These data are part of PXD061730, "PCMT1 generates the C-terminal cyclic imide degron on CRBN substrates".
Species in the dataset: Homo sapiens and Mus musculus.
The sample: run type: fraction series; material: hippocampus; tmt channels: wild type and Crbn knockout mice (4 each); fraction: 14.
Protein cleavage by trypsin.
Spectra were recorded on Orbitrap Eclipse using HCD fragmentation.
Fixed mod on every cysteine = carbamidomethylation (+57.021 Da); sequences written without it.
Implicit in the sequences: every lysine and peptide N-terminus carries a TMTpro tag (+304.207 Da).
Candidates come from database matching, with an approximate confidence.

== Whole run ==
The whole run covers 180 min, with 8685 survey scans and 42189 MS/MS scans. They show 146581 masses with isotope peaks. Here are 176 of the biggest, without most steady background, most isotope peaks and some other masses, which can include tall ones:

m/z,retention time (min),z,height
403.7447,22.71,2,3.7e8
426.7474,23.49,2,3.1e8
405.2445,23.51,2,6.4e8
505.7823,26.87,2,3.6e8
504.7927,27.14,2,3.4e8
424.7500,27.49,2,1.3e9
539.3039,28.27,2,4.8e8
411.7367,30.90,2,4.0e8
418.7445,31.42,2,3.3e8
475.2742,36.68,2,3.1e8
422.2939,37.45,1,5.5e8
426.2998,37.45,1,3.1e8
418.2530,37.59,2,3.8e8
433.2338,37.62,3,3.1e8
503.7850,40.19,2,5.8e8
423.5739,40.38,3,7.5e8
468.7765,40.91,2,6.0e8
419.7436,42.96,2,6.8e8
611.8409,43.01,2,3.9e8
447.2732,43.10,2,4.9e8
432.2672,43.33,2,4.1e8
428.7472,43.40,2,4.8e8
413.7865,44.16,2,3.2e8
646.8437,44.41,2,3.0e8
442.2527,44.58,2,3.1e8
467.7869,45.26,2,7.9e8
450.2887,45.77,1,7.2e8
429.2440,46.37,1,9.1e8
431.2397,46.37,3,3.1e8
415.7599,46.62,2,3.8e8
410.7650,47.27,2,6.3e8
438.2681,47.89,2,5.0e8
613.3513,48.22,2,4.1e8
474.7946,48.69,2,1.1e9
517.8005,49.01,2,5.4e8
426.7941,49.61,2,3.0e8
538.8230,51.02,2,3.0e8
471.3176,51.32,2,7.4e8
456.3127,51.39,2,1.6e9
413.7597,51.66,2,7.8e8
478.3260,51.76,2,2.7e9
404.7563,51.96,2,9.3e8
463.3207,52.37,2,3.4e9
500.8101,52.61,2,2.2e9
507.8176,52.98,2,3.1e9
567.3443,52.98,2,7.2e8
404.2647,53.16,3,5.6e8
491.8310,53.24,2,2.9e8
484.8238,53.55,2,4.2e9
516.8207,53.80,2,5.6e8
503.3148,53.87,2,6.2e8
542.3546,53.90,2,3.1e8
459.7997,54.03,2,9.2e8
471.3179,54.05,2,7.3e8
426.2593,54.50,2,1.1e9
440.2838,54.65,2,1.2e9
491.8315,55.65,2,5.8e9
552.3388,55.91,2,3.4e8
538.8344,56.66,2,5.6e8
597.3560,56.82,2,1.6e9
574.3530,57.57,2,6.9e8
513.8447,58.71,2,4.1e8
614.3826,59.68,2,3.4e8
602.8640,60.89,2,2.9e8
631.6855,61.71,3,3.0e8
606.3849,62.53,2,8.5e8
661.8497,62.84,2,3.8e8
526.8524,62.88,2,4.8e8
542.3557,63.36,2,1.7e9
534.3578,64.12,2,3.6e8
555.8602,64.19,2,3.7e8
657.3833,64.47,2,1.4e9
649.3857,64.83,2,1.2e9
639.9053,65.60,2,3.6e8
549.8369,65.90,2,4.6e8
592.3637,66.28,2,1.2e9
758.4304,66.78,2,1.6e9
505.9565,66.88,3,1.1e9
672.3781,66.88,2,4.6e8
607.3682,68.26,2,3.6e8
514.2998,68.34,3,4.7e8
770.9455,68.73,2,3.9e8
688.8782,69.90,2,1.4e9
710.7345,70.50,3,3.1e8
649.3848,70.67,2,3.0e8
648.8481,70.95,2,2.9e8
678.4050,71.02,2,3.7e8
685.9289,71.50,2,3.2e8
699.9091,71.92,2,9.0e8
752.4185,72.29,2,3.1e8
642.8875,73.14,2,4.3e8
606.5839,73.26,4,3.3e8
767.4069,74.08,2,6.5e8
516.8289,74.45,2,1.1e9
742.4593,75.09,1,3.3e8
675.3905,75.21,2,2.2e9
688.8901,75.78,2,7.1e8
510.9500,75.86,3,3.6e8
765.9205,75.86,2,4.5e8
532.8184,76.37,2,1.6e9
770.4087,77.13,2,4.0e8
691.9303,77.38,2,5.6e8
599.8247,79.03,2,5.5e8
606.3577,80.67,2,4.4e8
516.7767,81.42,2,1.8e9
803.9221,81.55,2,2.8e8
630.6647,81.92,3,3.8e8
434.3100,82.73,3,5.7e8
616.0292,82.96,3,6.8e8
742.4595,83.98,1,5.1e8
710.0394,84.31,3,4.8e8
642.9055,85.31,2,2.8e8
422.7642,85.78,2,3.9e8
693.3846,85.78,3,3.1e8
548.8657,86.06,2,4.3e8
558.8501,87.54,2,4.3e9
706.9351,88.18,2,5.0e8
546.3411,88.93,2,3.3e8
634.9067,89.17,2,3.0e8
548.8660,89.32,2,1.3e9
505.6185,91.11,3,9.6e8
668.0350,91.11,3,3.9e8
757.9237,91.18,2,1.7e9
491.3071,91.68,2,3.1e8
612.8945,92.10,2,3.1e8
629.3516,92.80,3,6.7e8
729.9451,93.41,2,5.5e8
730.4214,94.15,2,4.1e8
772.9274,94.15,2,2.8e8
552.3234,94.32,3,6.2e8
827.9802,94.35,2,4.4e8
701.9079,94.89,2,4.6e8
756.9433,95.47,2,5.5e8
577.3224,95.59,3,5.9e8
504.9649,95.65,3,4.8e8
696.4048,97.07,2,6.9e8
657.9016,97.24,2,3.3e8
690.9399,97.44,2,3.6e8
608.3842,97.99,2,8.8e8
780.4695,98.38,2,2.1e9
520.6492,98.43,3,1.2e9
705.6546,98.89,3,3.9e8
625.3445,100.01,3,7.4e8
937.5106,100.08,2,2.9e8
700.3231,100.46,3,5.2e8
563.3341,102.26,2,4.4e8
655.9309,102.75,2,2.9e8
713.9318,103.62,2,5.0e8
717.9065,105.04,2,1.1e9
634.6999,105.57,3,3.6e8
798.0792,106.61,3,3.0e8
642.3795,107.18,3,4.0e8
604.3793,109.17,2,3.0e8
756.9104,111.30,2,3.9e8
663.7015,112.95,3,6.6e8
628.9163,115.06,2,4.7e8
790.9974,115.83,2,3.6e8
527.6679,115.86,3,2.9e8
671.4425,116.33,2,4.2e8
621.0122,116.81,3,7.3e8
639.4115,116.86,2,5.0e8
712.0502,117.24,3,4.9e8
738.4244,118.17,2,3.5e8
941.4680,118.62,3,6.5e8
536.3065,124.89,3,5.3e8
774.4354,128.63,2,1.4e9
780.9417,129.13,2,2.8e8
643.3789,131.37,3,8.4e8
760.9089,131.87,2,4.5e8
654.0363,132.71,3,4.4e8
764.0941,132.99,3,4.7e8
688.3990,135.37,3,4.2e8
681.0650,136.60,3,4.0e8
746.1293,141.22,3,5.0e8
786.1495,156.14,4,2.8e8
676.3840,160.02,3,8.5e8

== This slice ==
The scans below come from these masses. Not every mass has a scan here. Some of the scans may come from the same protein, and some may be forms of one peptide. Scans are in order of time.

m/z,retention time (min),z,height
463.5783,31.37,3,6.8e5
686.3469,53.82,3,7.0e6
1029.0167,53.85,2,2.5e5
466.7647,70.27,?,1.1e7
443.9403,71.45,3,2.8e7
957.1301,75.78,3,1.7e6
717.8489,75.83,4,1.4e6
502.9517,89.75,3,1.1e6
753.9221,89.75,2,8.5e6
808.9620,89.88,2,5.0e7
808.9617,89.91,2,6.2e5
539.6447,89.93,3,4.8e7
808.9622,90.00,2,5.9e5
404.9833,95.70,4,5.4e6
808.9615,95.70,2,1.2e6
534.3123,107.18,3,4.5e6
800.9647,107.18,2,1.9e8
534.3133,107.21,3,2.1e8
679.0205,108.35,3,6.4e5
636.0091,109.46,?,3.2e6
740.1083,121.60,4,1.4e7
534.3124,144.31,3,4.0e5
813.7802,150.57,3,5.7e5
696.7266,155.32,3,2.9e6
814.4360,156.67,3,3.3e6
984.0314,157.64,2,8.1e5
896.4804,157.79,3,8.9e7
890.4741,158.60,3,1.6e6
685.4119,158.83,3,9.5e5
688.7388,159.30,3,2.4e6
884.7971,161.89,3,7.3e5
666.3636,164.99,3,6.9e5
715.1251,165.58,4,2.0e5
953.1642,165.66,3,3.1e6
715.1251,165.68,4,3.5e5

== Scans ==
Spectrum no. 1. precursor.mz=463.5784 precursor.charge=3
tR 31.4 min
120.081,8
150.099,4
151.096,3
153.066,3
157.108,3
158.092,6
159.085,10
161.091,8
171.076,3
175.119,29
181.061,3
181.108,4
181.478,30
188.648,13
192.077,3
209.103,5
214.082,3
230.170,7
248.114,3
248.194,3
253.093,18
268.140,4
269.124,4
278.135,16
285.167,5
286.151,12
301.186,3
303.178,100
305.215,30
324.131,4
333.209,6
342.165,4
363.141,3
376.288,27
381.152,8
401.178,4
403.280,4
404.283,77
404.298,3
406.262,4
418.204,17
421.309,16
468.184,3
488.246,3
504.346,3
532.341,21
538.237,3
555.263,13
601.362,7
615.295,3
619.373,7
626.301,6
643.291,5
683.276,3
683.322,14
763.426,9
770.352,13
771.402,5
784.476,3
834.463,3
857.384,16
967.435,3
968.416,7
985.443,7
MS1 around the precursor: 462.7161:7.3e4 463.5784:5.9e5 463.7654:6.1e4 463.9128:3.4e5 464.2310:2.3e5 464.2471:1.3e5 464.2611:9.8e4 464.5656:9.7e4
Best match: VQSSGAHDQR (confidence 99%)
Source protein: Regulator of G-protein signaling 14 (Rgs14, P97492)
Fragment assignments:
- 157.11: y1-H2O
- 158.09: y1-NH3
- 175.12: y1
- 181.11: internal-AH-CO
- 209.10: internal-AH
- 253.09: internal-HD
- 278.14: y4++
- 285.17: y2-H2O
- 286.15: y2-NH3
- 303.18: y2
- 305.22: cleaved tag
- 324.13: internal-AHD
- 342.17: y6++
- 376.29: a1
- 381.15: internal-HDQ
- 401.18: y3-NH3
- 404.28: b1
- 418.20: y3
- 504.35: a2
- 532.34: b2
- 538.24: y4-NH3
- 555.26: y4
- 601.36: b3-H2O
- 619.37: b3
- 626.30: y5
- 683.32: y6
- 763.43: b5
- 770.35: y7
- 834.46: b6
- 857.38: y8
- 967.44: y9-H2O
- 968.42: y9-NH3
- 985.44: y9

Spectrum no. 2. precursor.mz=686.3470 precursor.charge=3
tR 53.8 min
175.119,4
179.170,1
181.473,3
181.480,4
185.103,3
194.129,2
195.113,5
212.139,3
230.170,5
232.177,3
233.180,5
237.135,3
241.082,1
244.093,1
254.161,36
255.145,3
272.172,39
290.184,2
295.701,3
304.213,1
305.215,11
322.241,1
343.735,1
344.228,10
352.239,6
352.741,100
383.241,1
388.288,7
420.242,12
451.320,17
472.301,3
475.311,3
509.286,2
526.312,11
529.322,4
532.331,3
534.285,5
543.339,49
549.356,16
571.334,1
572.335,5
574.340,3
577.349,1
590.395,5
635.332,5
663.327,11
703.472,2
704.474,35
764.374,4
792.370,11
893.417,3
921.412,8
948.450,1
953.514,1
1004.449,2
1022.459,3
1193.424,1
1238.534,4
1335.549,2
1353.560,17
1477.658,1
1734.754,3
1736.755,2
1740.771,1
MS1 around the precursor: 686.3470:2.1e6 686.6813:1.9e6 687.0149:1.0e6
Best match: DNEEETTDDPRK (confidence 99%)
Source protein: Cell division cycle 5-like protein (Cdc5l, Q6A068)
Fragment assignments:
- 244.09: internal-NE
- 254.16: internal-PR
- 295.70: y2-NH3++
- 304.21: y2++
- 305.22: cleaved tag
- 344.23: y3-NH3++
- 352.74: y3++
- 420.24: b1
- 451.32: y1
- 509.29: y6-H2O++
- 534.29: b2
- 590.40: y2-NH3
- 635.33: a3
- 663.33: b3
- 704.47: y3
- 764.37: a4
- 792.37: b4
- 893.42: a5
- 921.41: b5
- 1004.45: b6-H2O
- 1022.46: b6
- 1238.53: b8
- 1335.55: b9-H2O
- 1353.56: b9

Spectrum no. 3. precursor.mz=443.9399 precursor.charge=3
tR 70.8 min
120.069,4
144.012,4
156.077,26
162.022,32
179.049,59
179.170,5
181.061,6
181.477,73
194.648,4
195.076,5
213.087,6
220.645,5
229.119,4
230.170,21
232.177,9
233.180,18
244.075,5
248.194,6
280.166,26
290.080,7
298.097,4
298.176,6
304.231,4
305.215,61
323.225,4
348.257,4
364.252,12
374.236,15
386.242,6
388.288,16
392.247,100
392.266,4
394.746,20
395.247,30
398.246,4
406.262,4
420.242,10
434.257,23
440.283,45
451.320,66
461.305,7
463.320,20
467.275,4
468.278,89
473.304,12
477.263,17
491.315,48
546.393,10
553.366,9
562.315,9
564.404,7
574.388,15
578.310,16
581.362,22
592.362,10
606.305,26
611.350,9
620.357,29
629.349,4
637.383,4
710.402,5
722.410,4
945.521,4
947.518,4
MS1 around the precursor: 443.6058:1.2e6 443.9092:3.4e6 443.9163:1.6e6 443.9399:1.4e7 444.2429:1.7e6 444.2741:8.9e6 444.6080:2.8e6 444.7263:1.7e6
Best match: no confident match

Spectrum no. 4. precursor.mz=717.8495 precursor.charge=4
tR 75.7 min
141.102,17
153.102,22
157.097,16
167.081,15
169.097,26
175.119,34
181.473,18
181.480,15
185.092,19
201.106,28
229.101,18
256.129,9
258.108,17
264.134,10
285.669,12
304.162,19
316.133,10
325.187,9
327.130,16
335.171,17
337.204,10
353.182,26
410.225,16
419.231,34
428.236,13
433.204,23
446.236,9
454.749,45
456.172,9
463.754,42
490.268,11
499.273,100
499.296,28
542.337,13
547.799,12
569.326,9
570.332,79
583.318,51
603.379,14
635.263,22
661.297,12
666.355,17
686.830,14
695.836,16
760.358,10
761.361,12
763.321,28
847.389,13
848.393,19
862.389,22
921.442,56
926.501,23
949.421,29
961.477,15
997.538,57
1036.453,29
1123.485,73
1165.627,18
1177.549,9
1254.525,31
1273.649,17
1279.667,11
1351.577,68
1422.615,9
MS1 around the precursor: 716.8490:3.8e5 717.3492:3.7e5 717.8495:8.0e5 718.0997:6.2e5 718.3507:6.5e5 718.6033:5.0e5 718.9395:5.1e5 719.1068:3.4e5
Best match: GHAPSTAAPAPSPAPMSSSVQSDEER (confidence 99%)
Source protein: Transmembrane protein 163 (Tmem163, Q8C996)
Fragment assignments:
- 141.10: internal-AP-CO
- 157.10: internal-PS-CO
- 167.08: internal-PS-H2O
- 169.10: internal-AP
- 175.12: y1
- 185.09: internal-PS
- 201.11: internal-PM-CO
- 229.10: internal-PM
- 256.13: internal-APS
- 285.67: b3++
- 304.16: y2
- 316.13: internal-PMS
- 325.19: b4-H2O++
- 353.18: internal-PAPS
- 419.23: b6-H2O++
- 428.24: b6++
- 433.20: y3
- 454.75: b7-H2O++
- 463.75: b7++
- 490.27: b8-H2O++
- 499.27: b8++
- 499.30: b2
- 542.34: a3
- 547.80: b9++
- 570.33: b3
- 583.32: b10++
- 635.26: y5
- 666.36: b12-H2O++
- 763.32: y6
- 862.39: y7
- 926.50: b7
- 949.42: y8
- 997.54: b8
- 1036.45: y9
- 1123.49: y10
- 1165.63: b10
- 1254.53: y11
- 1351.58: y12
- 1422.62: y13

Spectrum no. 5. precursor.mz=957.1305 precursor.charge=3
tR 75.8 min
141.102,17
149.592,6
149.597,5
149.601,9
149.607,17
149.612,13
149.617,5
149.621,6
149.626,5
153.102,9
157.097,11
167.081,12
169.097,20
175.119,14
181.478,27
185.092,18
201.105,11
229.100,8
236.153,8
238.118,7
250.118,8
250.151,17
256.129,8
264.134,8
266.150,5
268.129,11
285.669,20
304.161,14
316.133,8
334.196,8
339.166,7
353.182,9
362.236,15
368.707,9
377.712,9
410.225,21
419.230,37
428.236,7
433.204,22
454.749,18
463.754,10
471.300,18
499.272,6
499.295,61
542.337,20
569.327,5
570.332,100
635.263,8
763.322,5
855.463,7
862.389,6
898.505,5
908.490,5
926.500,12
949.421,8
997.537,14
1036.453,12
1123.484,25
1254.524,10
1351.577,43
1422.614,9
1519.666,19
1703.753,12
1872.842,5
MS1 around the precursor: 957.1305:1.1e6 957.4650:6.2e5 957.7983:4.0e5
Best match: GHAPSTAAPAPSPAPMSSSVQSDEER as its M+1 isotope (confidence 99%)
Source protein: Transmembrane protein 163 (Tmem163, Q8C996)
Fragment assignments:
- 141.10: internal-AP-CO
- 157.10: internal-PS-CO
- 167.08: internal-PS-H2O
- 169.10: internal-AP
- 175.12: y1
- 185.09: internal-PS
- 201.11: internal-PM-CO
- 229.10: internal-PM
- 238.12: internal-APS-H2O
- 250.15: b2++
- 256.13: internal-APS
- 266.15: internal-PAP
- 285.67: b3++
- 304.16: y2
- 316.13: internal-PMS
- 334.20: b4++
- 353.18: internal-PAPS
- 362.24: b1
- 368.71: b5-H2O++
- 377.71: b5++
- 419.23: b6-H2O++
- 428.24: b6++
- 433.20: y3
- 454.75: b7-H2O++
- 463.75: b7++
- 471.30: a2
- 499.27: b8++
- 499.30: b2
- 542.34: a3
- 570.33: b3
- 635.26: y5
- 763.32: y6
- 855.46: b6
- 862.39: y7
- 898.51: a7
- 908.49: b7-H2O
- 926.50: b7
- 949.42: y8
- 997.54: b8
- 1036.45: y9
- 1123.48: y10
- 1254.52: y11
- 1351.58: y12
- 1422.61: y13
- 1519.67: y14
- 1703.75: y16

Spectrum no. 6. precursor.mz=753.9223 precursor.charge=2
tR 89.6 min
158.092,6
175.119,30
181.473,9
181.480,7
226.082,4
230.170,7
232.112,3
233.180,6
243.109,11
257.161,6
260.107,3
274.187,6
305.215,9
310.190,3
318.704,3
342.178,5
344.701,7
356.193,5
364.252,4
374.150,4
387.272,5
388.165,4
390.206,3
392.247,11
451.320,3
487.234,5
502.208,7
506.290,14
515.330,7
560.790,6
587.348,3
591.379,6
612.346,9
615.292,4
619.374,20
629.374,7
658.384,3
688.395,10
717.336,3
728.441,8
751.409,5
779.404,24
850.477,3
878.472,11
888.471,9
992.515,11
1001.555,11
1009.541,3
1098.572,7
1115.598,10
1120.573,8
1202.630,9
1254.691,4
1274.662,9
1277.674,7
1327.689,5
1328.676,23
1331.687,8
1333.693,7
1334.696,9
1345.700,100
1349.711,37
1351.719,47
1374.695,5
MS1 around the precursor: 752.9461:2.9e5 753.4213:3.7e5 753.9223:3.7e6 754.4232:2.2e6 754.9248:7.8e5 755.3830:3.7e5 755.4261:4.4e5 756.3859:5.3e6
Best match: SNLCVNQIVR (confidence 99%)
Source protein: Isovaleryl-CoA dehydrogenase, mitochondrial (Ivd, Q9JHI5)
Fragment assignments:
- 158.09: y1-NH3
- 175.12: y1
- 257.16: y2-NH3
- 274.19: y2
- 305.22: cleaved tag
- 342.18: internal-VNQ
- 356.19: internal-NQI
- 364.25: a1
- 374.15: internal-CVN
- 387.27: y3
- 388.17: internal-NLC
- 392.25: b1
- 487.23: internal-NLCV
- 502.21: internal-CVNQ
- 506.29: b2
- 515.33: y4
- 591.38: a3
- 612.35: y5-NH3
- 619.37: b3
- 629.37: y5
- 728.44: y6
- 751.41: a4
- 779.40: b4
- 850.48: a5
- 878.47: b5
- 888.47: y7
- 992.52: b6
- 1001.56: y8
- 1098.57: y9-NH3
- 1115.60: y9
- 1120.57: b7

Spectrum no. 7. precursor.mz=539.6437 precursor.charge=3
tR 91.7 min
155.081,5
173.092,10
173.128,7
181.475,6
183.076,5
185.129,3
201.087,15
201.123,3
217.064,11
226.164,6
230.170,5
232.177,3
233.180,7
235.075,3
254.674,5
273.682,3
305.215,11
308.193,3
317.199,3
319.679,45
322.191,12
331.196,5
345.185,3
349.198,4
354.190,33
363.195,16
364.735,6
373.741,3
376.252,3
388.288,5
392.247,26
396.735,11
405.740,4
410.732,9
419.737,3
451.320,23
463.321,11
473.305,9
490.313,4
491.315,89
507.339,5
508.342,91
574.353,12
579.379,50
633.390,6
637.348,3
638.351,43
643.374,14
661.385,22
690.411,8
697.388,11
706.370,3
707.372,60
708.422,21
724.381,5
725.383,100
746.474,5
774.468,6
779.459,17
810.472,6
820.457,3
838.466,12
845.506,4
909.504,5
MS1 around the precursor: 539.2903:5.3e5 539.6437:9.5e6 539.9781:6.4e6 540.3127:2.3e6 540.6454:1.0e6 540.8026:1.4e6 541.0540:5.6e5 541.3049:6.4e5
Best match: SVM(ox)SLAEAGK (confidence 99%)
Source protein: Calretinin (Calb2, Q08331)
Fragment assignments:
- 173.09: internal-AE-CO
- 173.13: internal-SL-CO
- 183.08: internal-AE-H2O
- 185.13: internal-LA
- 201.09: internal-AE
- 201.12: internal-SL
- 217.06: internal-M(ox)S-H2O
- 226.16: y1++
- 235.08: internal-M(ox)S
- 254.67: y2++
- 305.22: cleaved tag
- 392.25: b1
- 451.32: y1
- 463.32: a2
- 473.31: b2-H2O
- 491.32: b2
- 508.34: y2
- 574.35: b3-CH4SO
- 579.38: y3
- 638.35: b3
- 661.39: b4-CH4SO
- 690.41: y4-H2O
- 697.39: a4
- 707.37: b4-H2O
- 708.42: y4
- 725.38: b4
- 774.47: b5-CH4SO
- 779.46: y5
- 810.47: a5
- 820.46: b5-H2O
- 838.47: b5
- 845.51: b6-CH4SO
- 909.50: b6

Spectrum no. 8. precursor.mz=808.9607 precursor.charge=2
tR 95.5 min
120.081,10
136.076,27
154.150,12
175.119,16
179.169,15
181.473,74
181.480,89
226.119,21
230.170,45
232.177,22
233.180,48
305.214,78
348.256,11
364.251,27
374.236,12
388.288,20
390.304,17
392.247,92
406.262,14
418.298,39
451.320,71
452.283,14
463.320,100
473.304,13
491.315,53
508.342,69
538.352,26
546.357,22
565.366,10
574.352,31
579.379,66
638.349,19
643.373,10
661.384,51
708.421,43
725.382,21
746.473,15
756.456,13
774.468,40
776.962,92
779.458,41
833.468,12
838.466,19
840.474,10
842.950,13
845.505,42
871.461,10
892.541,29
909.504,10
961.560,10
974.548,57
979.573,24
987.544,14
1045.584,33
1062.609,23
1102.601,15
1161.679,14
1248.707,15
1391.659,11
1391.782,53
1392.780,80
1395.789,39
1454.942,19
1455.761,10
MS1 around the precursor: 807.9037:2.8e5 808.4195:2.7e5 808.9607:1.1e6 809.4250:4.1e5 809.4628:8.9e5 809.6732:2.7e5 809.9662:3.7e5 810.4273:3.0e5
Same neutral mass as scan 7, at another charge, but 4 min later. Recurring here: that scan's b4, b5, b6, y1, y2, y3, y4 and y5.
Best match: SVM(ox)SLAEAGK (confidence 99%)
Source protein: Calretinin (Calb2, Q08331)
Fragment assignments:
- 305.21: cleaved tag
- 364.25: a1
- 392.25: b1
- 451.32: y1
- 463.32: a2
- 473.30: b2-H2O
- 491.32: b2
- 508.34: y2
- 574.35: b3-CH4SO
- 579.38: y3
- 638.35: b3
- 661.38: b4-CH4SO
- 708.42: y4
- 725.38: b4
- 774.47: b5-CH4SO
- 776.96: precursor-CH4SO++
- 779.46: y5
- 838.47: b5
- 845.51: b6-CH4SO
- 892.54: y6
- 909.50: b6
- 961.56: y7-H2O
- 974.55: b7-CH4SO
- 979.57: y7
- 1045.58: b8-CH4SO
- 1062.61: y8-CH4SO
- 1102.60: b9-CH4SO
- 1161.68: y9-CH4SO

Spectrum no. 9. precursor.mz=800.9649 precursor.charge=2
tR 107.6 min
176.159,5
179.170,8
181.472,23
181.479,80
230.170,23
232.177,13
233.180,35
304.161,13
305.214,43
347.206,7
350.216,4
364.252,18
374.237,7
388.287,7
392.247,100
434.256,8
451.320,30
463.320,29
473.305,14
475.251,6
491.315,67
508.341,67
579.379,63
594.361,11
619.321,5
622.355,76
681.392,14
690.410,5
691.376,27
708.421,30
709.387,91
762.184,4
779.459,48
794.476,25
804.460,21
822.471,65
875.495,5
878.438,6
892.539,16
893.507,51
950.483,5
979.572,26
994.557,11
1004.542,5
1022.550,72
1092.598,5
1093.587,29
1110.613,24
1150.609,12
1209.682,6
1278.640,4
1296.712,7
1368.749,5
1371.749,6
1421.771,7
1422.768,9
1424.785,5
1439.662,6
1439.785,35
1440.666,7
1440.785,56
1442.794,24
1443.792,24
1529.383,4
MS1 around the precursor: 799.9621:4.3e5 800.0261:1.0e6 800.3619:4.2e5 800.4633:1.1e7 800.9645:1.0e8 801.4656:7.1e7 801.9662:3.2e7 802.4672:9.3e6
Compared with scan 8, the neutral mass is about 15.99 Da lighter. Recurring here: that scan's b2, y1, y2, y3, y4, y5, y6 and y7. Moved by the same mass: scan 8's b3 to 622.36, b4 to 709.39, b5 to 822.47, b6 to 893.51.
Best match: SVMSLAEAGK (confidence 99%)
Source protein: Calretinin (Calb2, Q08331)
Fragment assignments:
- 305.21: cleaved tag
- 364.25: a1
- 392.25: b1
- 451.32: y1
- 463.32: a2
- 473.31: b2-H2O
- 491.32: b2
- 508.34: y2
- 579.38: y3
- 594.36: a3
- 622.36: b3
- 681.39: a4
- 690.41: y4-H2O
- 691.38: b4-H2O
- 708.42: y4
- 709.39: b4
- 779.46: y5
- 794.48: a5
- 804.46: b5-H2O
- 822.47: b5
- 875.50: b6-H2O
- 892.54: y6
- 893.51: b6
- 979.57: y7
- 994.56: a7
- 1004.54: b7-H2O
- 1022.55: b7
- 1092.60: y8-H2O
- 1093.59: b8
- 1110.61: y8
- 1150.61: b9
- 1209.68: y9

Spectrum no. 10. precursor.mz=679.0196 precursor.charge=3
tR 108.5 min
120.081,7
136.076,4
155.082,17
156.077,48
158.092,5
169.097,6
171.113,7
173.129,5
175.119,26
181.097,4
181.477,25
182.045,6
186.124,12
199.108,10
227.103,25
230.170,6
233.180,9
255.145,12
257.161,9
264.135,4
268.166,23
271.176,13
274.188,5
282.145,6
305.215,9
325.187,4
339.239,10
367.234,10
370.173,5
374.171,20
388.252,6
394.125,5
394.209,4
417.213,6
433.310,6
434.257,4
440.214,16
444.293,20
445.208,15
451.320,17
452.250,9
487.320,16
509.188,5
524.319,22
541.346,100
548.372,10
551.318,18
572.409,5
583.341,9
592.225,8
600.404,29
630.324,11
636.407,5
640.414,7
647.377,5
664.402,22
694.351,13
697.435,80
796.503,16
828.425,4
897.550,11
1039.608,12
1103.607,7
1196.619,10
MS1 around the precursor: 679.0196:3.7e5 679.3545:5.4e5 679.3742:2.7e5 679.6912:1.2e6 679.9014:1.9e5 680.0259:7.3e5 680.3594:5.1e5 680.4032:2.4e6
Best match: unidentified

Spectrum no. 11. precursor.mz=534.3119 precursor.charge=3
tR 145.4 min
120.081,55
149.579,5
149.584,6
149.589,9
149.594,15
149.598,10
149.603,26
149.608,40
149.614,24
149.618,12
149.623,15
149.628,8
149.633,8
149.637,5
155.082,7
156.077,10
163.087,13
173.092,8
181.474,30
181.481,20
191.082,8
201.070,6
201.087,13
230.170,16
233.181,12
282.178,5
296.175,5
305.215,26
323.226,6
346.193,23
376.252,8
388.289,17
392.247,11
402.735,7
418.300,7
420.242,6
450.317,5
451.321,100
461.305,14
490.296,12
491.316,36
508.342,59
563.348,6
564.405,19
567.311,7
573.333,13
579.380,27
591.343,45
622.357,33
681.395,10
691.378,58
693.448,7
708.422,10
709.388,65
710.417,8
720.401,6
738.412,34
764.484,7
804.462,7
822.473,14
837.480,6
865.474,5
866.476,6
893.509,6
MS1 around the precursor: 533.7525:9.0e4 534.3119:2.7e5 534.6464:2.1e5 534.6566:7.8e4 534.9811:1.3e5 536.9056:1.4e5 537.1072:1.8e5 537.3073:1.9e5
Same neutral mass as scan 9, at another charge, but 38 min later. The peaks in common include scan 9's b3, b4, b5, b6, y1, y2, y3 and y4.
Best match: SVMSLAEAGK (confidence 99%)
Source protein: Calretinin (Calb2, Q08331)
Fragment assignments:
- 305.22: cleaved tag
- 392.25: b1
- 451.32: y1
- 490.30: y7++
- 491.32: b2
- 508.34: y2
- 579.38: y3
- 622.36: b3
- 681.40: a4
- 691.38: b4-H2O
- 708.42: y4
- 709.39: b4
- 804.46: b5-H2O
- 822.47: b5
- 893.51: b6

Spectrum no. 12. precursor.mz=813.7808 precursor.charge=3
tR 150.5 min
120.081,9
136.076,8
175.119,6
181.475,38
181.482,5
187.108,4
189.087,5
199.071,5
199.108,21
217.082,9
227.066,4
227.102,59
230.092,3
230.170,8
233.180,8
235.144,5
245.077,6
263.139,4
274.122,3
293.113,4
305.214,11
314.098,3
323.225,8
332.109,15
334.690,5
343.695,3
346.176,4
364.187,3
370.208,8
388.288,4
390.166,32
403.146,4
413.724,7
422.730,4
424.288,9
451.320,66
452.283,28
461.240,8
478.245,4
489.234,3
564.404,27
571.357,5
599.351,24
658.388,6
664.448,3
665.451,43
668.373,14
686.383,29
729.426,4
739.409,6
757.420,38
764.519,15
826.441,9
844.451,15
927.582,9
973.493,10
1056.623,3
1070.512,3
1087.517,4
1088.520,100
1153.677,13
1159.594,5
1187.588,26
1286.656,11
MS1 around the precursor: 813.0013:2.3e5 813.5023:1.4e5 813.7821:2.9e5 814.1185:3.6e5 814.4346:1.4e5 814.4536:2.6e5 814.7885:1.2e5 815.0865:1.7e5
Best match: FFSASEDVVPEYVTLK (confidence 99%)
Source protein: Protein disulfide-isomerase TMX3 (Tmx3, Q8BXZ1)
Fragment assignments:
- 120.08: imm(F)
- 136.08: imm(Y)
- 189.09: internal-SE-CO
- 199.07: internal-SE-H2O
- 199.11: internal-PE-CO
- 217.08: internal-SE
- 227.07: internal-ED-H2O
- 227.10: internal-PE
- 235.14: internal-YV-CO
- 245.08: internal-ED
- 263.14: internal-YV
- 293.11: internal-EY
- 305.21: cleaved tag
- 314.10: internal-SED-H2O
- 332.11: internal-SED
- 346.18: internal-YVT-H2O
- 364.19: internal-YVT
- 390.17: internal-PEY
- 403.15: internal-ASED
- 424.29: a1
- 451.32: y1
- 452.28: b1
- 489.23: internal-VPEY
- 564.40: y2
- 571.36: a2
- 599.35: b2
- 658.39: a3
- 665.45: y3
- 668.37: b3-H2O
- 686.38: b3
- 729.43: a4
- 739.41: b4-H2O
- 757.42: b4
- 764.52: y4
- 826.44: b5-H2O
- 844.45: b5
- 927.58: y5
- 973.49: b6
- 1056.62: y6
- 1070.51: b7-H2O
- 1088.52: b7
- 1153.68: y7
- 1159.59: a8
- 1187.59: b8
- 1286.66: b9

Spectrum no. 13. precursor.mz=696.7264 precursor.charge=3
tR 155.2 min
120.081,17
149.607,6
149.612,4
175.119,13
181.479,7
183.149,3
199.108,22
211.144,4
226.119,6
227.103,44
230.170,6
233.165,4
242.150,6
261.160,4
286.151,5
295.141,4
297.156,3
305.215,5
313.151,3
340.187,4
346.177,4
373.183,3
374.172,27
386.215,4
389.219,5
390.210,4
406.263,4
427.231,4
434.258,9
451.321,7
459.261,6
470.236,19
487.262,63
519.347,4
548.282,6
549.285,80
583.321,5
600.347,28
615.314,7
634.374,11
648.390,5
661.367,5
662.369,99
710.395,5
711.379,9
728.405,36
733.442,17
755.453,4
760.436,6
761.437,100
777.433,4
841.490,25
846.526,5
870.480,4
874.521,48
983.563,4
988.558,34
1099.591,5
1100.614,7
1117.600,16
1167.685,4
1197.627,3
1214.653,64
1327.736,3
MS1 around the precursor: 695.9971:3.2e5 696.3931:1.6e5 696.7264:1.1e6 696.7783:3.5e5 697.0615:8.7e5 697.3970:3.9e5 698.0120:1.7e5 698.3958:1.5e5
Best match: EDLVLPEFLQLPSQR (confidence 99%)
Source protein: Regulator of G-protein signaling 14 (Rgs14, P97492)
Fragment assignments:
- 120.08: imm(F)
- 175.12: y1
- 183.15: internal-LP-CO
- 199.11: internal-PE-CO
- 211.14: internal-LP
- 227.10: internal-PE
- 233.17: internal-FL-CO
- 242.15: internal-LQ
- 261.16: internal-FL
- 286.15: y2-NH3
- 295.14: internal-PSQ-H2O
- 305.22: cleaved tag
- 313.15: internal-PSQ
- 340.19: internal-LPE
- 373.18: y3-NH3
- 374.17: internal-PEF
- 389.22: internal-FLQ
- 390.21: y3
- 406.26: a1
- 434.26: b1
- 470.24: y4-NH3
- 487.26: y4
- 549.29: b2
- 583.32: y5-NH3
- 600.35: y5
- 615.31: internal-PEFLQ
- 634.37: a3
- 662.37: b3
- 710.40: y6-H2O
- 711.38: y6-NH3
- 728.41: y6
- 733.44: a4
- 761.44: b4
- 841.49: y7
- 846.53: a5
- 874.52: b5
- 988.56: y8
- 1099.59: y9-H2O
- 1100.61: b7
- 1117.60: y9
- 1197.63: y10-NH3
- 1214.65: y10
- 1327.74: y11

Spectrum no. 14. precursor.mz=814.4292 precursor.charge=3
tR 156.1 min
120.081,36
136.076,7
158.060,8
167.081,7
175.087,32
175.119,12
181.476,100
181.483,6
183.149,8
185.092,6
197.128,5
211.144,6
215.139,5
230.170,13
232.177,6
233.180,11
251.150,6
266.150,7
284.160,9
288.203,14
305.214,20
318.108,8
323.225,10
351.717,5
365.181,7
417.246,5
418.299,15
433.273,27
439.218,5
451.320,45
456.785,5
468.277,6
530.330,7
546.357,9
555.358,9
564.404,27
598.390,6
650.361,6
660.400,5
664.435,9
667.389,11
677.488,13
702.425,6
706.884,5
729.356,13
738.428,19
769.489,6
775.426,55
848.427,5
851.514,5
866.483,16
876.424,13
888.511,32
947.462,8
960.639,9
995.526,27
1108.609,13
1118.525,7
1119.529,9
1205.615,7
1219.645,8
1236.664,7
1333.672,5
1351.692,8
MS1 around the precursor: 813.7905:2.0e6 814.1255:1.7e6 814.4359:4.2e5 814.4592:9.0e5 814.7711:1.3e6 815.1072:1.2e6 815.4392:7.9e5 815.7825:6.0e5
Best match: QLNDLW(ox)DQIEQAHLELR (confidence 90%)
Source protein: Cell division cycle 5-like protein (Cdc5l, Q6A068)
Fragment assignments:
- 175.12: y1
- 288.20: y2
- 305.21: cleaved tag
- 417.25: y3
- 433.27: b1
- 530.33: y4
- 546.36: b2
- 650.36: y5-NH3
- 660.40: b3
- 667.39: y5
- 738.43: y6
- 775.43: b4
- 866.48: y7
- 888.51: b5
- 995.53: y8
- 1108.61: y9
- 1205.62: b7
- 1219.65: y10-NH3
- 1236.66: y10
- 1333.67: b8
- 1351.69: y11

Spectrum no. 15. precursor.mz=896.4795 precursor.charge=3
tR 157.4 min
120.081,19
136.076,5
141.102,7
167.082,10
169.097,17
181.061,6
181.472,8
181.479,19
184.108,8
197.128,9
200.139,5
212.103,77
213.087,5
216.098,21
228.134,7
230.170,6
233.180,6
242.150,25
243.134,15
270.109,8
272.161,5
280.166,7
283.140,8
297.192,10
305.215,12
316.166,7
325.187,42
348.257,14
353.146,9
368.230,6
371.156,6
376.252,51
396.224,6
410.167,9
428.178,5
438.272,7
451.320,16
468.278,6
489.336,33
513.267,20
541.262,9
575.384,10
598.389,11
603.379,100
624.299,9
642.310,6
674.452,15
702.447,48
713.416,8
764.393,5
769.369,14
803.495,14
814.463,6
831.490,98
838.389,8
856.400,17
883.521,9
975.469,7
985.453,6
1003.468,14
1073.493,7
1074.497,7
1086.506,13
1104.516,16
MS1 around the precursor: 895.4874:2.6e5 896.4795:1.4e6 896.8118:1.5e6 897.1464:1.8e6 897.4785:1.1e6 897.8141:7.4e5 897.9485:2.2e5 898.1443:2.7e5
Best match: ALNVEPDGTGLTCSLAPNILSQL (confidence 40%) or ALNVEPDGTGLTCSLAPNIISQL (confidence 20%)
The I/L forms fit the peaks equally well.
Source protein: Peroxiredoxin-5, mitochondrial (Prdx5, P99029), if the peptide is right
Fragment assignments, assuming the first:
- 216.10: internal-GTG
- 242.15: y2-H2O
- 243.13: y2-NH3
- 270.11: internal-PDG
- 272.16: internal-TGL
- 283.14: internal-APN
- 305.22: cleaved tag
- 325.19: internal-PNI
- 348.26: a1
- 371.16: internal-PDGT
- 376.25: b1
- 396.22: internal-LAPN
- 428.18: internal-PDGTG
- 438.27: internal-PNIL
- 489.34: b2
- 541.26: internal-PDGTGL
- 575.38: a3
- 603.38: b3
- 674.45: a4
- 702.45: b4
- 803.50: a5
- 814.46: b5-NH3
- 831.49: b5

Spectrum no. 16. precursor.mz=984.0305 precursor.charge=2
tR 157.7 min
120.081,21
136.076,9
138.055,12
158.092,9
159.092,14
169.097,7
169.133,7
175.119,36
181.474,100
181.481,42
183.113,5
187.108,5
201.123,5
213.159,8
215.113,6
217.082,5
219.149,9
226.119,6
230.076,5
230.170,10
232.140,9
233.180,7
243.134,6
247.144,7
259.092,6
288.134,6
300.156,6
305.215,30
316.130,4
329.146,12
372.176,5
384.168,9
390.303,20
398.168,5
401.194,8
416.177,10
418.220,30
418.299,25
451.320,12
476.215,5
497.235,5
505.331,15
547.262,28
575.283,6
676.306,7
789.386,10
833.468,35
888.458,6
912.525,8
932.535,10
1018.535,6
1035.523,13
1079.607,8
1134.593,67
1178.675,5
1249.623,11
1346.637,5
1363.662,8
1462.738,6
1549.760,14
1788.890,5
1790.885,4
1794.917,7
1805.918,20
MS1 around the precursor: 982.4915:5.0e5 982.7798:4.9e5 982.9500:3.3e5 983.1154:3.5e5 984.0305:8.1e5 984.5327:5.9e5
Best match: LSVNDVFVIEEWGR (confidence 99%)
Source protein: Peroxiredoxin-5, mitochondrial (Prdx5, P99029)
Fragment assignments:
- 120.08: imm(F)
- 158.09: y1-NH3
- 159.09: imm(W)
- 169.10: internal-SV-H2O
- 175.12: y1
- 187.11: internal-SV
- 213.16: internal-VI
- 215.11: y2-NH3
- 219.15: internal-VF-CO
- 230.08: internal-ND
- 232.14: y2
- 243.13: internal-IE
- 247.14: internal-VF
- 259.09: internal-EE
- 288.13: internal-EW-CO
- 305.22: cleaved tag
- 316.13: internal-EW
- 329.15: internal-VND
- 372.18: internal-IEE
- 390.30: a1
- 401.19: y3-NH3
- 416.18: internal-SVND
- 418.22: y3
- 418.30: b1
- 476.22: internal-NDVF
- 505.33: b2
- 547.26: y4
- 676.31: y5
- 789.39: y6
- 833.47: b5
- 888.46: y7
- 932.54: b6
- 1035.52: y8
- 1079.61: b7
- 1134.59: y9
- 1178.68: b8
- 1249.62: y10
- 1346.64: y11-NH3
- 1363.66: y11
- 1462.74: y12
- 1549.76: y13

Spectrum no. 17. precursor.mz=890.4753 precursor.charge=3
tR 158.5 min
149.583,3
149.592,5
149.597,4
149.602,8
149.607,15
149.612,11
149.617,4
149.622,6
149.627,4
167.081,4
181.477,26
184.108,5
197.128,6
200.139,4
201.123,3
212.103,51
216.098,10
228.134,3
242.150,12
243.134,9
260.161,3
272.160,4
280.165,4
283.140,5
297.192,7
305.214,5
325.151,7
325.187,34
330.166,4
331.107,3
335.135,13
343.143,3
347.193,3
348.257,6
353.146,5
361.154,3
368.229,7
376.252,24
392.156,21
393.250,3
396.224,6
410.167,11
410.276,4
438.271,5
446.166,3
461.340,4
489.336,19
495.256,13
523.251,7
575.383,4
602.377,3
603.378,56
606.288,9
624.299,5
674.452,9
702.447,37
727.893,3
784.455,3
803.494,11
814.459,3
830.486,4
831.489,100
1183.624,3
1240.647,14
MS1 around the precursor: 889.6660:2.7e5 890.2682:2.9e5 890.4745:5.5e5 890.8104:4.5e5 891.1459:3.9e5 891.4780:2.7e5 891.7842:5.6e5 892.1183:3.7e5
Best match: ALNVEPD(-h2o)GTGLTCSLAPNILSQL (confidence 40%)
Source protein: Peroxiredoxin-5, mitochondrial (Prdx5, P99029), if the peptide is right
Fragment assignments:
- 184.11: internal-PN-CO
- 200.14: internal-LN-CO
- 201.12: internal-SL
- 212.10: internal-PN
- 216.10: internal-SQ
- 228.13: internal-LN
- 242.15: y2-H2O
- 243.13: y2-NH3
- 260.16: y2
- 272.16: internal-TGL
- 283.14: internal-APN
- 305.21: cleaved tag
- 325.19: internal-PNI
- 330.17: y3-NH3
- 343.14: internal-CSL-H2O
- 347.19: y3
- 348.26: a1
- 353.15: internal-PD(-h2o)GT
- 361.15: internal-CSL
- 376.25: b1
- 396.22: internal-LAPN
- 410.17: internal-PD(-h2o)GTG
- 438.27: internal-PNIL
- 461.34: a2
- 489.34: b2
- 523.25: internal-PD(-h2o)GTGL
- 575.38: a3
- 603.38: b3
- 674.45: a4
- 702.45: b4
- 784.46: y7
- 803.49: a5
- 814.46: b5-NH3
- 831.49: b5
- 1183.62: b9
- 1240.65: b10

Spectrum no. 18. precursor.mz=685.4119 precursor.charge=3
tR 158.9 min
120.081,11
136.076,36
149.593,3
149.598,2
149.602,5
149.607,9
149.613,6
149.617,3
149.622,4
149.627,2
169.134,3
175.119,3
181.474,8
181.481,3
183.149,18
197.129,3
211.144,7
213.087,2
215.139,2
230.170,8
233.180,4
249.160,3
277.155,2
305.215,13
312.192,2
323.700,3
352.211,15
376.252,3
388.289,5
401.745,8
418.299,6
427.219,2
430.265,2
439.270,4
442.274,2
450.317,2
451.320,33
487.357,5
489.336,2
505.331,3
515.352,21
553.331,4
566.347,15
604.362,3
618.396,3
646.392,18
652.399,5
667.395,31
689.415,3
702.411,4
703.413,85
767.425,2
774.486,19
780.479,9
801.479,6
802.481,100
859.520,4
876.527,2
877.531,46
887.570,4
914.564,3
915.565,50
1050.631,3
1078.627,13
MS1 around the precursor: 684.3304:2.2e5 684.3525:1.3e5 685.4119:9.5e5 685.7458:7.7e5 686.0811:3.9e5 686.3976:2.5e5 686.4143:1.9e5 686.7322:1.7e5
Best match: PLMGVIYVPLTDK (confidence 99%)
Source protein: Protein-L-isoaspartate(D-aspartate) O-methyltransferase (Pcmt1, P23506)
Fragment assignments:
- 136.08: imm(Y)
- 169.13: internal-VP-CO
- 183.15: internal-PL-CO
- 197.13: internal-VP
- 211.14: internal-PL
- 215.14: internal-LT
- 249.16: internal-IY-CO
- 277.16: internal-IY
- 305.22: cleaved tag
- 312.19: internal-PLT
- 427.22: internal-PLTD
- 430.27: y5-H2O++
- 439.27: y5++
- 451.32: y1
- 487.36: a2
- 515.35: b2
- 566.35: y2
- 618.40: a3
- 646.39: b3
- 667.40: y3
- 703.41: b4
- 774.49: a5
- 780.48: y4
- 802.48: b5
- 859.52: y5-H2O
- 877.53: y5
- 887.57: a6
- 915.57: b6
- 1050.63: a7
- 1078.63: b7

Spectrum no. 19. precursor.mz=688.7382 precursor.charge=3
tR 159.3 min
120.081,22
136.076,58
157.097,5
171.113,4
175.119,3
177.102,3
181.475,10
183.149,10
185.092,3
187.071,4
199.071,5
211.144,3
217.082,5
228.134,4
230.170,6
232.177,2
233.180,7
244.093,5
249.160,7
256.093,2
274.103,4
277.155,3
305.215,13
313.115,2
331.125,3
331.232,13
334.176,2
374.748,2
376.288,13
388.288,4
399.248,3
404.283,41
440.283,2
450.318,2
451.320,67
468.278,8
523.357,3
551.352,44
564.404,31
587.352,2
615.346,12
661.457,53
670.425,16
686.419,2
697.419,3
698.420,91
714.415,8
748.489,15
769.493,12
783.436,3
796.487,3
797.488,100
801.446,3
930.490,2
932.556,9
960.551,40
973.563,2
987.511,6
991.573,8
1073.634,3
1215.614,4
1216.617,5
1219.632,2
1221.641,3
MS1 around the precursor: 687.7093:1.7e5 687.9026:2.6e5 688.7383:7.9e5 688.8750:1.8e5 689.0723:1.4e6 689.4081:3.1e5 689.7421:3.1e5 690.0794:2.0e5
Best match: VFFVYIGGESPLK (confidence 99%)
Source protein: Protein disulfide-isomerase TMX3 (Tmx3, Q8BXZ1)
Fragment assignments:
- 120.08: imm(F)
- 136.08: imm(Y)
- 157.10: internal-SP-CO
- 171.11: internal-IG
- 183.15: internal-PL-CO
- 185.09: internal-SP
- 187.07: internal-GE
- 199.07: internal-ES-H2O
- 211.14: internal-PL
- 217.08: internal-ES
- 228.13: internal-IGG
- 244.09: internal-GGE
- 249.16: internal-YI-CO
- 256.09: internal-GES-H2O
- 274.10: internal-GES
- 277.16: internal-YI
- 305.22: cleaved tag
- 331.13: internal-GGES
- 331.23: y3++
- 334.18: internal-YIG
- 374.75: y4++
- 376.29: a1
- 404.28: b1
- 451.32: y1
- 523.36: a2
- 551.35: b2
- 564.40: y2
- 661.46: y3
- 670.43: a3
- 698.42: b3
- 748.49: y4
- 769.49: a4
- 797.49: b4
- 932.56: a5
- 960.55: b5
- 973.56: y7-H2O
- 991.57: y7
- 1073.63: b6

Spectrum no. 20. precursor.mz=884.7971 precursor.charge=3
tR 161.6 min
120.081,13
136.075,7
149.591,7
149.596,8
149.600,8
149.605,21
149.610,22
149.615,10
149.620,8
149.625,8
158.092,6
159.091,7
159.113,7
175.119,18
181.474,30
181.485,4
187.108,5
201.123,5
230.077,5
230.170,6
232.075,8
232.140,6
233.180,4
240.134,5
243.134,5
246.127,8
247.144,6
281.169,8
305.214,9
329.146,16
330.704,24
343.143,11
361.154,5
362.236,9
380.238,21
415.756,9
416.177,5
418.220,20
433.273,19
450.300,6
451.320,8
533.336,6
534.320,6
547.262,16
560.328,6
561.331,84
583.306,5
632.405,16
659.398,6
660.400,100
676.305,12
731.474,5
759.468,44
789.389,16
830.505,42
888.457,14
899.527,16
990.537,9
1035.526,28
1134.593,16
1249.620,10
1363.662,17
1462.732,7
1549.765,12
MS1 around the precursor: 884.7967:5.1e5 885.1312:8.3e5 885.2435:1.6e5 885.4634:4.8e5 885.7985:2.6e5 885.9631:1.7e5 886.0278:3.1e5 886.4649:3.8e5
Compared with scan 16, the neutral mass is about 685.32 Da heavier. Shared peaks include that scan's y6, y7, y8, y9, y10, y11, y12 and y13.
Best match: GAQVVACLSVNDVFVIEEWGR (confidence 99%)
Source protein: Peroxiredoxin-5, mitochondrial (Prdx5, P99029)
Fragment assignments:
- 120.08: imm(F)
- 158.09: y1-NH3
- 159.09: imm(W)
- 159.11: internal-SV-CO
- 175.12: y1
- 187.11: internal-SV
- 201.12: internal-LS
- 230.08: internal-ND
- 232.08: internal-AC
- 232.14: y2
- 243.13: internal-IE
- 247.14: internal-VF
- 305.21: cleaved tag
- 329.15: internal-VND
- 343.14: internal-CLS-H2O
- 361.15: internal-CLS
- 362.24: b1
- 416.18: internal-SVND
- 418.22: y3
- 433.27: b2
- 533.34: a3
- 547.26: y4
- 561.33: b3
- 632.41: a4
- 660.40: b4
- 676.31: y5
- 731.47: a5
- 759.47: b5
- 789.39: y6
- 830.51: b6
- 888.46: y7
- 990.54: b7
- 1035.53: y8
- 1134.59: y9
- 1249.62: y10
- 1363.66: y11
- 1462.73: y12
- 1549.77: y13

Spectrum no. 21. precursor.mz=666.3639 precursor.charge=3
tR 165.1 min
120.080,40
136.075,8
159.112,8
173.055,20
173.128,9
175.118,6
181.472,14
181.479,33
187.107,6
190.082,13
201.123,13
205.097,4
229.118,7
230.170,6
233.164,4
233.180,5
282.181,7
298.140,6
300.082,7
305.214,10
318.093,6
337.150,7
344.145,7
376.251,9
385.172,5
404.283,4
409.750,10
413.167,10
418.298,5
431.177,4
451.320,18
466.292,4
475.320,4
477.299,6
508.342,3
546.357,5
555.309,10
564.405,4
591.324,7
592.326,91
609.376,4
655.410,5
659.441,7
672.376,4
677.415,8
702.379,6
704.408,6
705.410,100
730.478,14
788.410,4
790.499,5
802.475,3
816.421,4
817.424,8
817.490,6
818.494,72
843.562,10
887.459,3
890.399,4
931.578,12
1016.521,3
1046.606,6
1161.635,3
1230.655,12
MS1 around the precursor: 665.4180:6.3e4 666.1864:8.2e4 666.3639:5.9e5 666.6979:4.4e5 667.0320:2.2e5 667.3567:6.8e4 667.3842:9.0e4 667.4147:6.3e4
Best match: ATDLLLDDSLVSLFGN (confidence 99%)
Source protein: Peroxiredoxin-5, mitochondrial (Prdx5, P99029)
Fragment assignments:
- 120.08: imm(F)
- 159.11: internal-VS-CO
- 173.06: y2-NH3
- 173.13: internal-SL-CO
- 187.11: internal-VS
- 190.08: y2
- 201.12: internal-SL
- 205.10: internal-FG
- 229.12: internal-DL
- 300.08: internal-DDS-H2O
- 305.21: cleaved tag
- 318.09: internal-DDS
- 337.15: y3
- 344.15: internal-LDD
- 376.25: b1
- 431.18: internal-LDDS
- 477.30: b2
- 592.33: b3
- 677.42: a4
- 705.41: b4
- 790.50: a5
- 818.49: b5
- 931.58: b6
- 1046.61: b7
- 1161.64: b8
- 1230.66: b9-H2O

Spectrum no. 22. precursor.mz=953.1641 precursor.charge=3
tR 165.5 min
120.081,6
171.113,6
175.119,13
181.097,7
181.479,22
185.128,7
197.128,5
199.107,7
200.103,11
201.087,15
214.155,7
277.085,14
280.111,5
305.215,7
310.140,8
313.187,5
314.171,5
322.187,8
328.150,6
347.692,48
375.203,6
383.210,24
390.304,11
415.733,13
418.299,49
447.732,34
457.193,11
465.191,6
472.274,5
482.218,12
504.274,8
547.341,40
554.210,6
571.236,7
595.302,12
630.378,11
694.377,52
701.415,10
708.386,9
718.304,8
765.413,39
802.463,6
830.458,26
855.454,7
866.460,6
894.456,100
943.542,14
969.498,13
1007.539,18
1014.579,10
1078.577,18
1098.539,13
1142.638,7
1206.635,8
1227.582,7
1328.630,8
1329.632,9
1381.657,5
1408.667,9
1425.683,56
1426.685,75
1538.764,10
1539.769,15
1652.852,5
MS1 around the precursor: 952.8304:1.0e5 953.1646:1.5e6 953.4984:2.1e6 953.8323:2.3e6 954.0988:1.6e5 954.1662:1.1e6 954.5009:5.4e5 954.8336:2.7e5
Best match: IEM(ox)AELAQILPTEENFLLCFR (confidence 99%)
Source protein: Calretinin (Calb2, Q08331)
Fragment assignments:
- 120.08: imm(F)
- 171.11: internal-PT-CO
- 175.12: y1
- 181.10: internal-PT-H2O
- 185.13: internal-LA
- 199.11: internal-PT
- 200.10: internal-AQ
- 201.09: internal-AE
- 277.09: internal-EM(ox)
- 305.22: cleaved tag
- 310.14: internal-PTE-H2O
- 313.19: internal-LAQ
- 314.17: internal-AEL
- 322.19: y2
- 328.15: internal-PTE
- 375.20: internal-NFL
- 390.30: a1
- 418.30: b1
- 457.19: internal-PTEE
- 465.19: y3-NH3
- 482.22: y3
- 547.34: b2
- 571.24: internal-PTEEN
- 595.30: y4
- 630.38: b3-CH4SO
- 694.38: b3
- 701.42: b4-CH4SO
- 708.39: y5
- 718.30: internal-PTEENF
- 765.41: b4
- 830.46: b5-CH4SO
- 855.45: y6
- 866.46: a5
- 894.46: b5
- 943.54: b6-CH4SO
- 969.50: y7
- 1007.54: b6
- 1014.58: b7-CH4SO
- 1078.58: b7
- 1098.54: y8
- 1142.64: b8-CH4SO
- 1206.64: b8
- 1227.58: y9
- 1328.63: y10
- 1329.63: y10 isotope
- 1408.67: y11-NH3
- 1425.68: y11
- 1426.69: y11 isotope
- 1538.76: y12
- 1539.77: y12 isotope

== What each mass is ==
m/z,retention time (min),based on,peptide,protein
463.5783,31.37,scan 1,VQSSGAHDQR,Rgs14
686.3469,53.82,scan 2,DNEEETTDDPRK,Cdc5l
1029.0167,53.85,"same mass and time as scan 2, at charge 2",DNEEETTDDPRK,Cdc5l
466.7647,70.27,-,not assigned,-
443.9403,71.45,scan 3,not assigned,-
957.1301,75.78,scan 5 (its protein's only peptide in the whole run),GHAPSTAAPAPSPAPMSSSVQSDEER as its M+1 isotope,Tmem163 (rests on one peptide)
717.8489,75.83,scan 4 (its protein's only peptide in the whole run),GHAPSTAAPAPSPAPMSSSVQSDEER,Tmem163 (rests on one peptide)
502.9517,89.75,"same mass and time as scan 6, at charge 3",SNLCVNQIVR,Ivd
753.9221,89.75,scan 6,SNLCVNQIVR,Ivd
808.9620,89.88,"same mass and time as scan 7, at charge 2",SVM(ox)SLAEAGK,Calb2
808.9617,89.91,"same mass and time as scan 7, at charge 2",SVM(ox)SLAEAGK,Calb2
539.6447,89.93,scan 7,SVM(ox)SLAEAGK,Calb2
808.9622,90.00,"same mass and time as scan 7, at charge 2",SVM(ox)SLAEAGK,Calb2
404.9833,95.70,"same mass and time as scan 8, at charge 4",SVM(ox)SLAEAGK,Calb2
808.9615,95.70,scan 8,SVM(ox)SLAEAGK,Calb2
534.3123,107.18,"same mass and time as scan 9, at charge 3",SVMSLAEAGK,Calb2
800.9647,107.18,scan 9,SVMSLAEAGK,Calb2
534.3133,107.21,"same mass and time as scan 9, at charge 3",SVMSLAEAGK,Calb2
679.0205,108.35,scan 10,not assigned,-
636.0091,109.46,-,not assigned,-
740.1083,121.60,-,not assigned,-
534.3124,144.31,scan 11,SVMSLAEAGK,Calb2
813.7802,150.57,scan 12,FFSASEDVVPEYVTLK,Tmx3
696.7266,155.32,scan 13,EDLVLPEFLQLPSQR,Rgs14
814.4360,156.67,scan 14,QLNDLW(ox)DQIEQAHLELR,Cdc5l
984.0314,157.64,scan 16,LSVNDVFVIEEWGR,Prdx5
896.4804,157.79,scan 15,ALNVEPDGTGLTCSLAPNILSQL (only a guess),"Prdx5, if the peptide is right"
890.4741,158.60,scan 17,ALNVEPD(-h2o)GTGLTCSLAPNILSQL (only a guess),"Prdx5, if the peptide is right"
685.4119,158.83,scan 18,PLMGVIYVPLTDK,Pcmt1
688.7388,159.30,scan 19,VFFVYIGGESPLK,Tmx3
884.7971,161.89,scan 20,GAQVVACLSVNDVFVIEEWGR,Prdx5
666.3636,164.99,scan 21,ATDLLLDDSLVSLFGN,Prdx5
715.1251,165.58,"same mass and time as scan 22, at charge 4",IEM(ox)AELAQILPTEENFLLCFR,Calb2
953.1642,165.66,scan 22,IEM(ox)AELAQILPTEENFLLCFR,Calb2
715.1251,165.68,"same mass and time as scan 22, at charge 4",IEM(ox)AELAQILPTEENFLLCFR,Calb2

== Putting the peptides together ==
- Scans 1 and 13: 2 peptides of Regulator of G-protein signaling 14 (Rgs14, P97492). These scans cover residues 510-519 and 525-539 of its 547 residues.
- Scans 2 and 14: 2 peptides of Cell division cycle 5-like protein (Cdc5l, Q6A068). These scans cover residues 111-122 and 734-750 of its 802 residues.
- Scans 7, 8, 9, 11 and 22: 2 peptides of Calretinin (Calb2, Q08331). These scans cover residues 83-103 and 246-255 of its 271 residues.
- Scans 12 and 19: 2 peptides of Protein disulfide-isomerase TMX3 (Tmx3, Q8BXZ1). These scans cover residues 155-167 and 183-198 of its 456 residues.
- Scans 16, 20 and 21: 3 peptides of Peroxiredoxin-5, mitochondrial (Prdx5, P99029). These scans cover residues 115-135 and 156-171 of its 210 residues. Scans 15 and 17 may belong here too.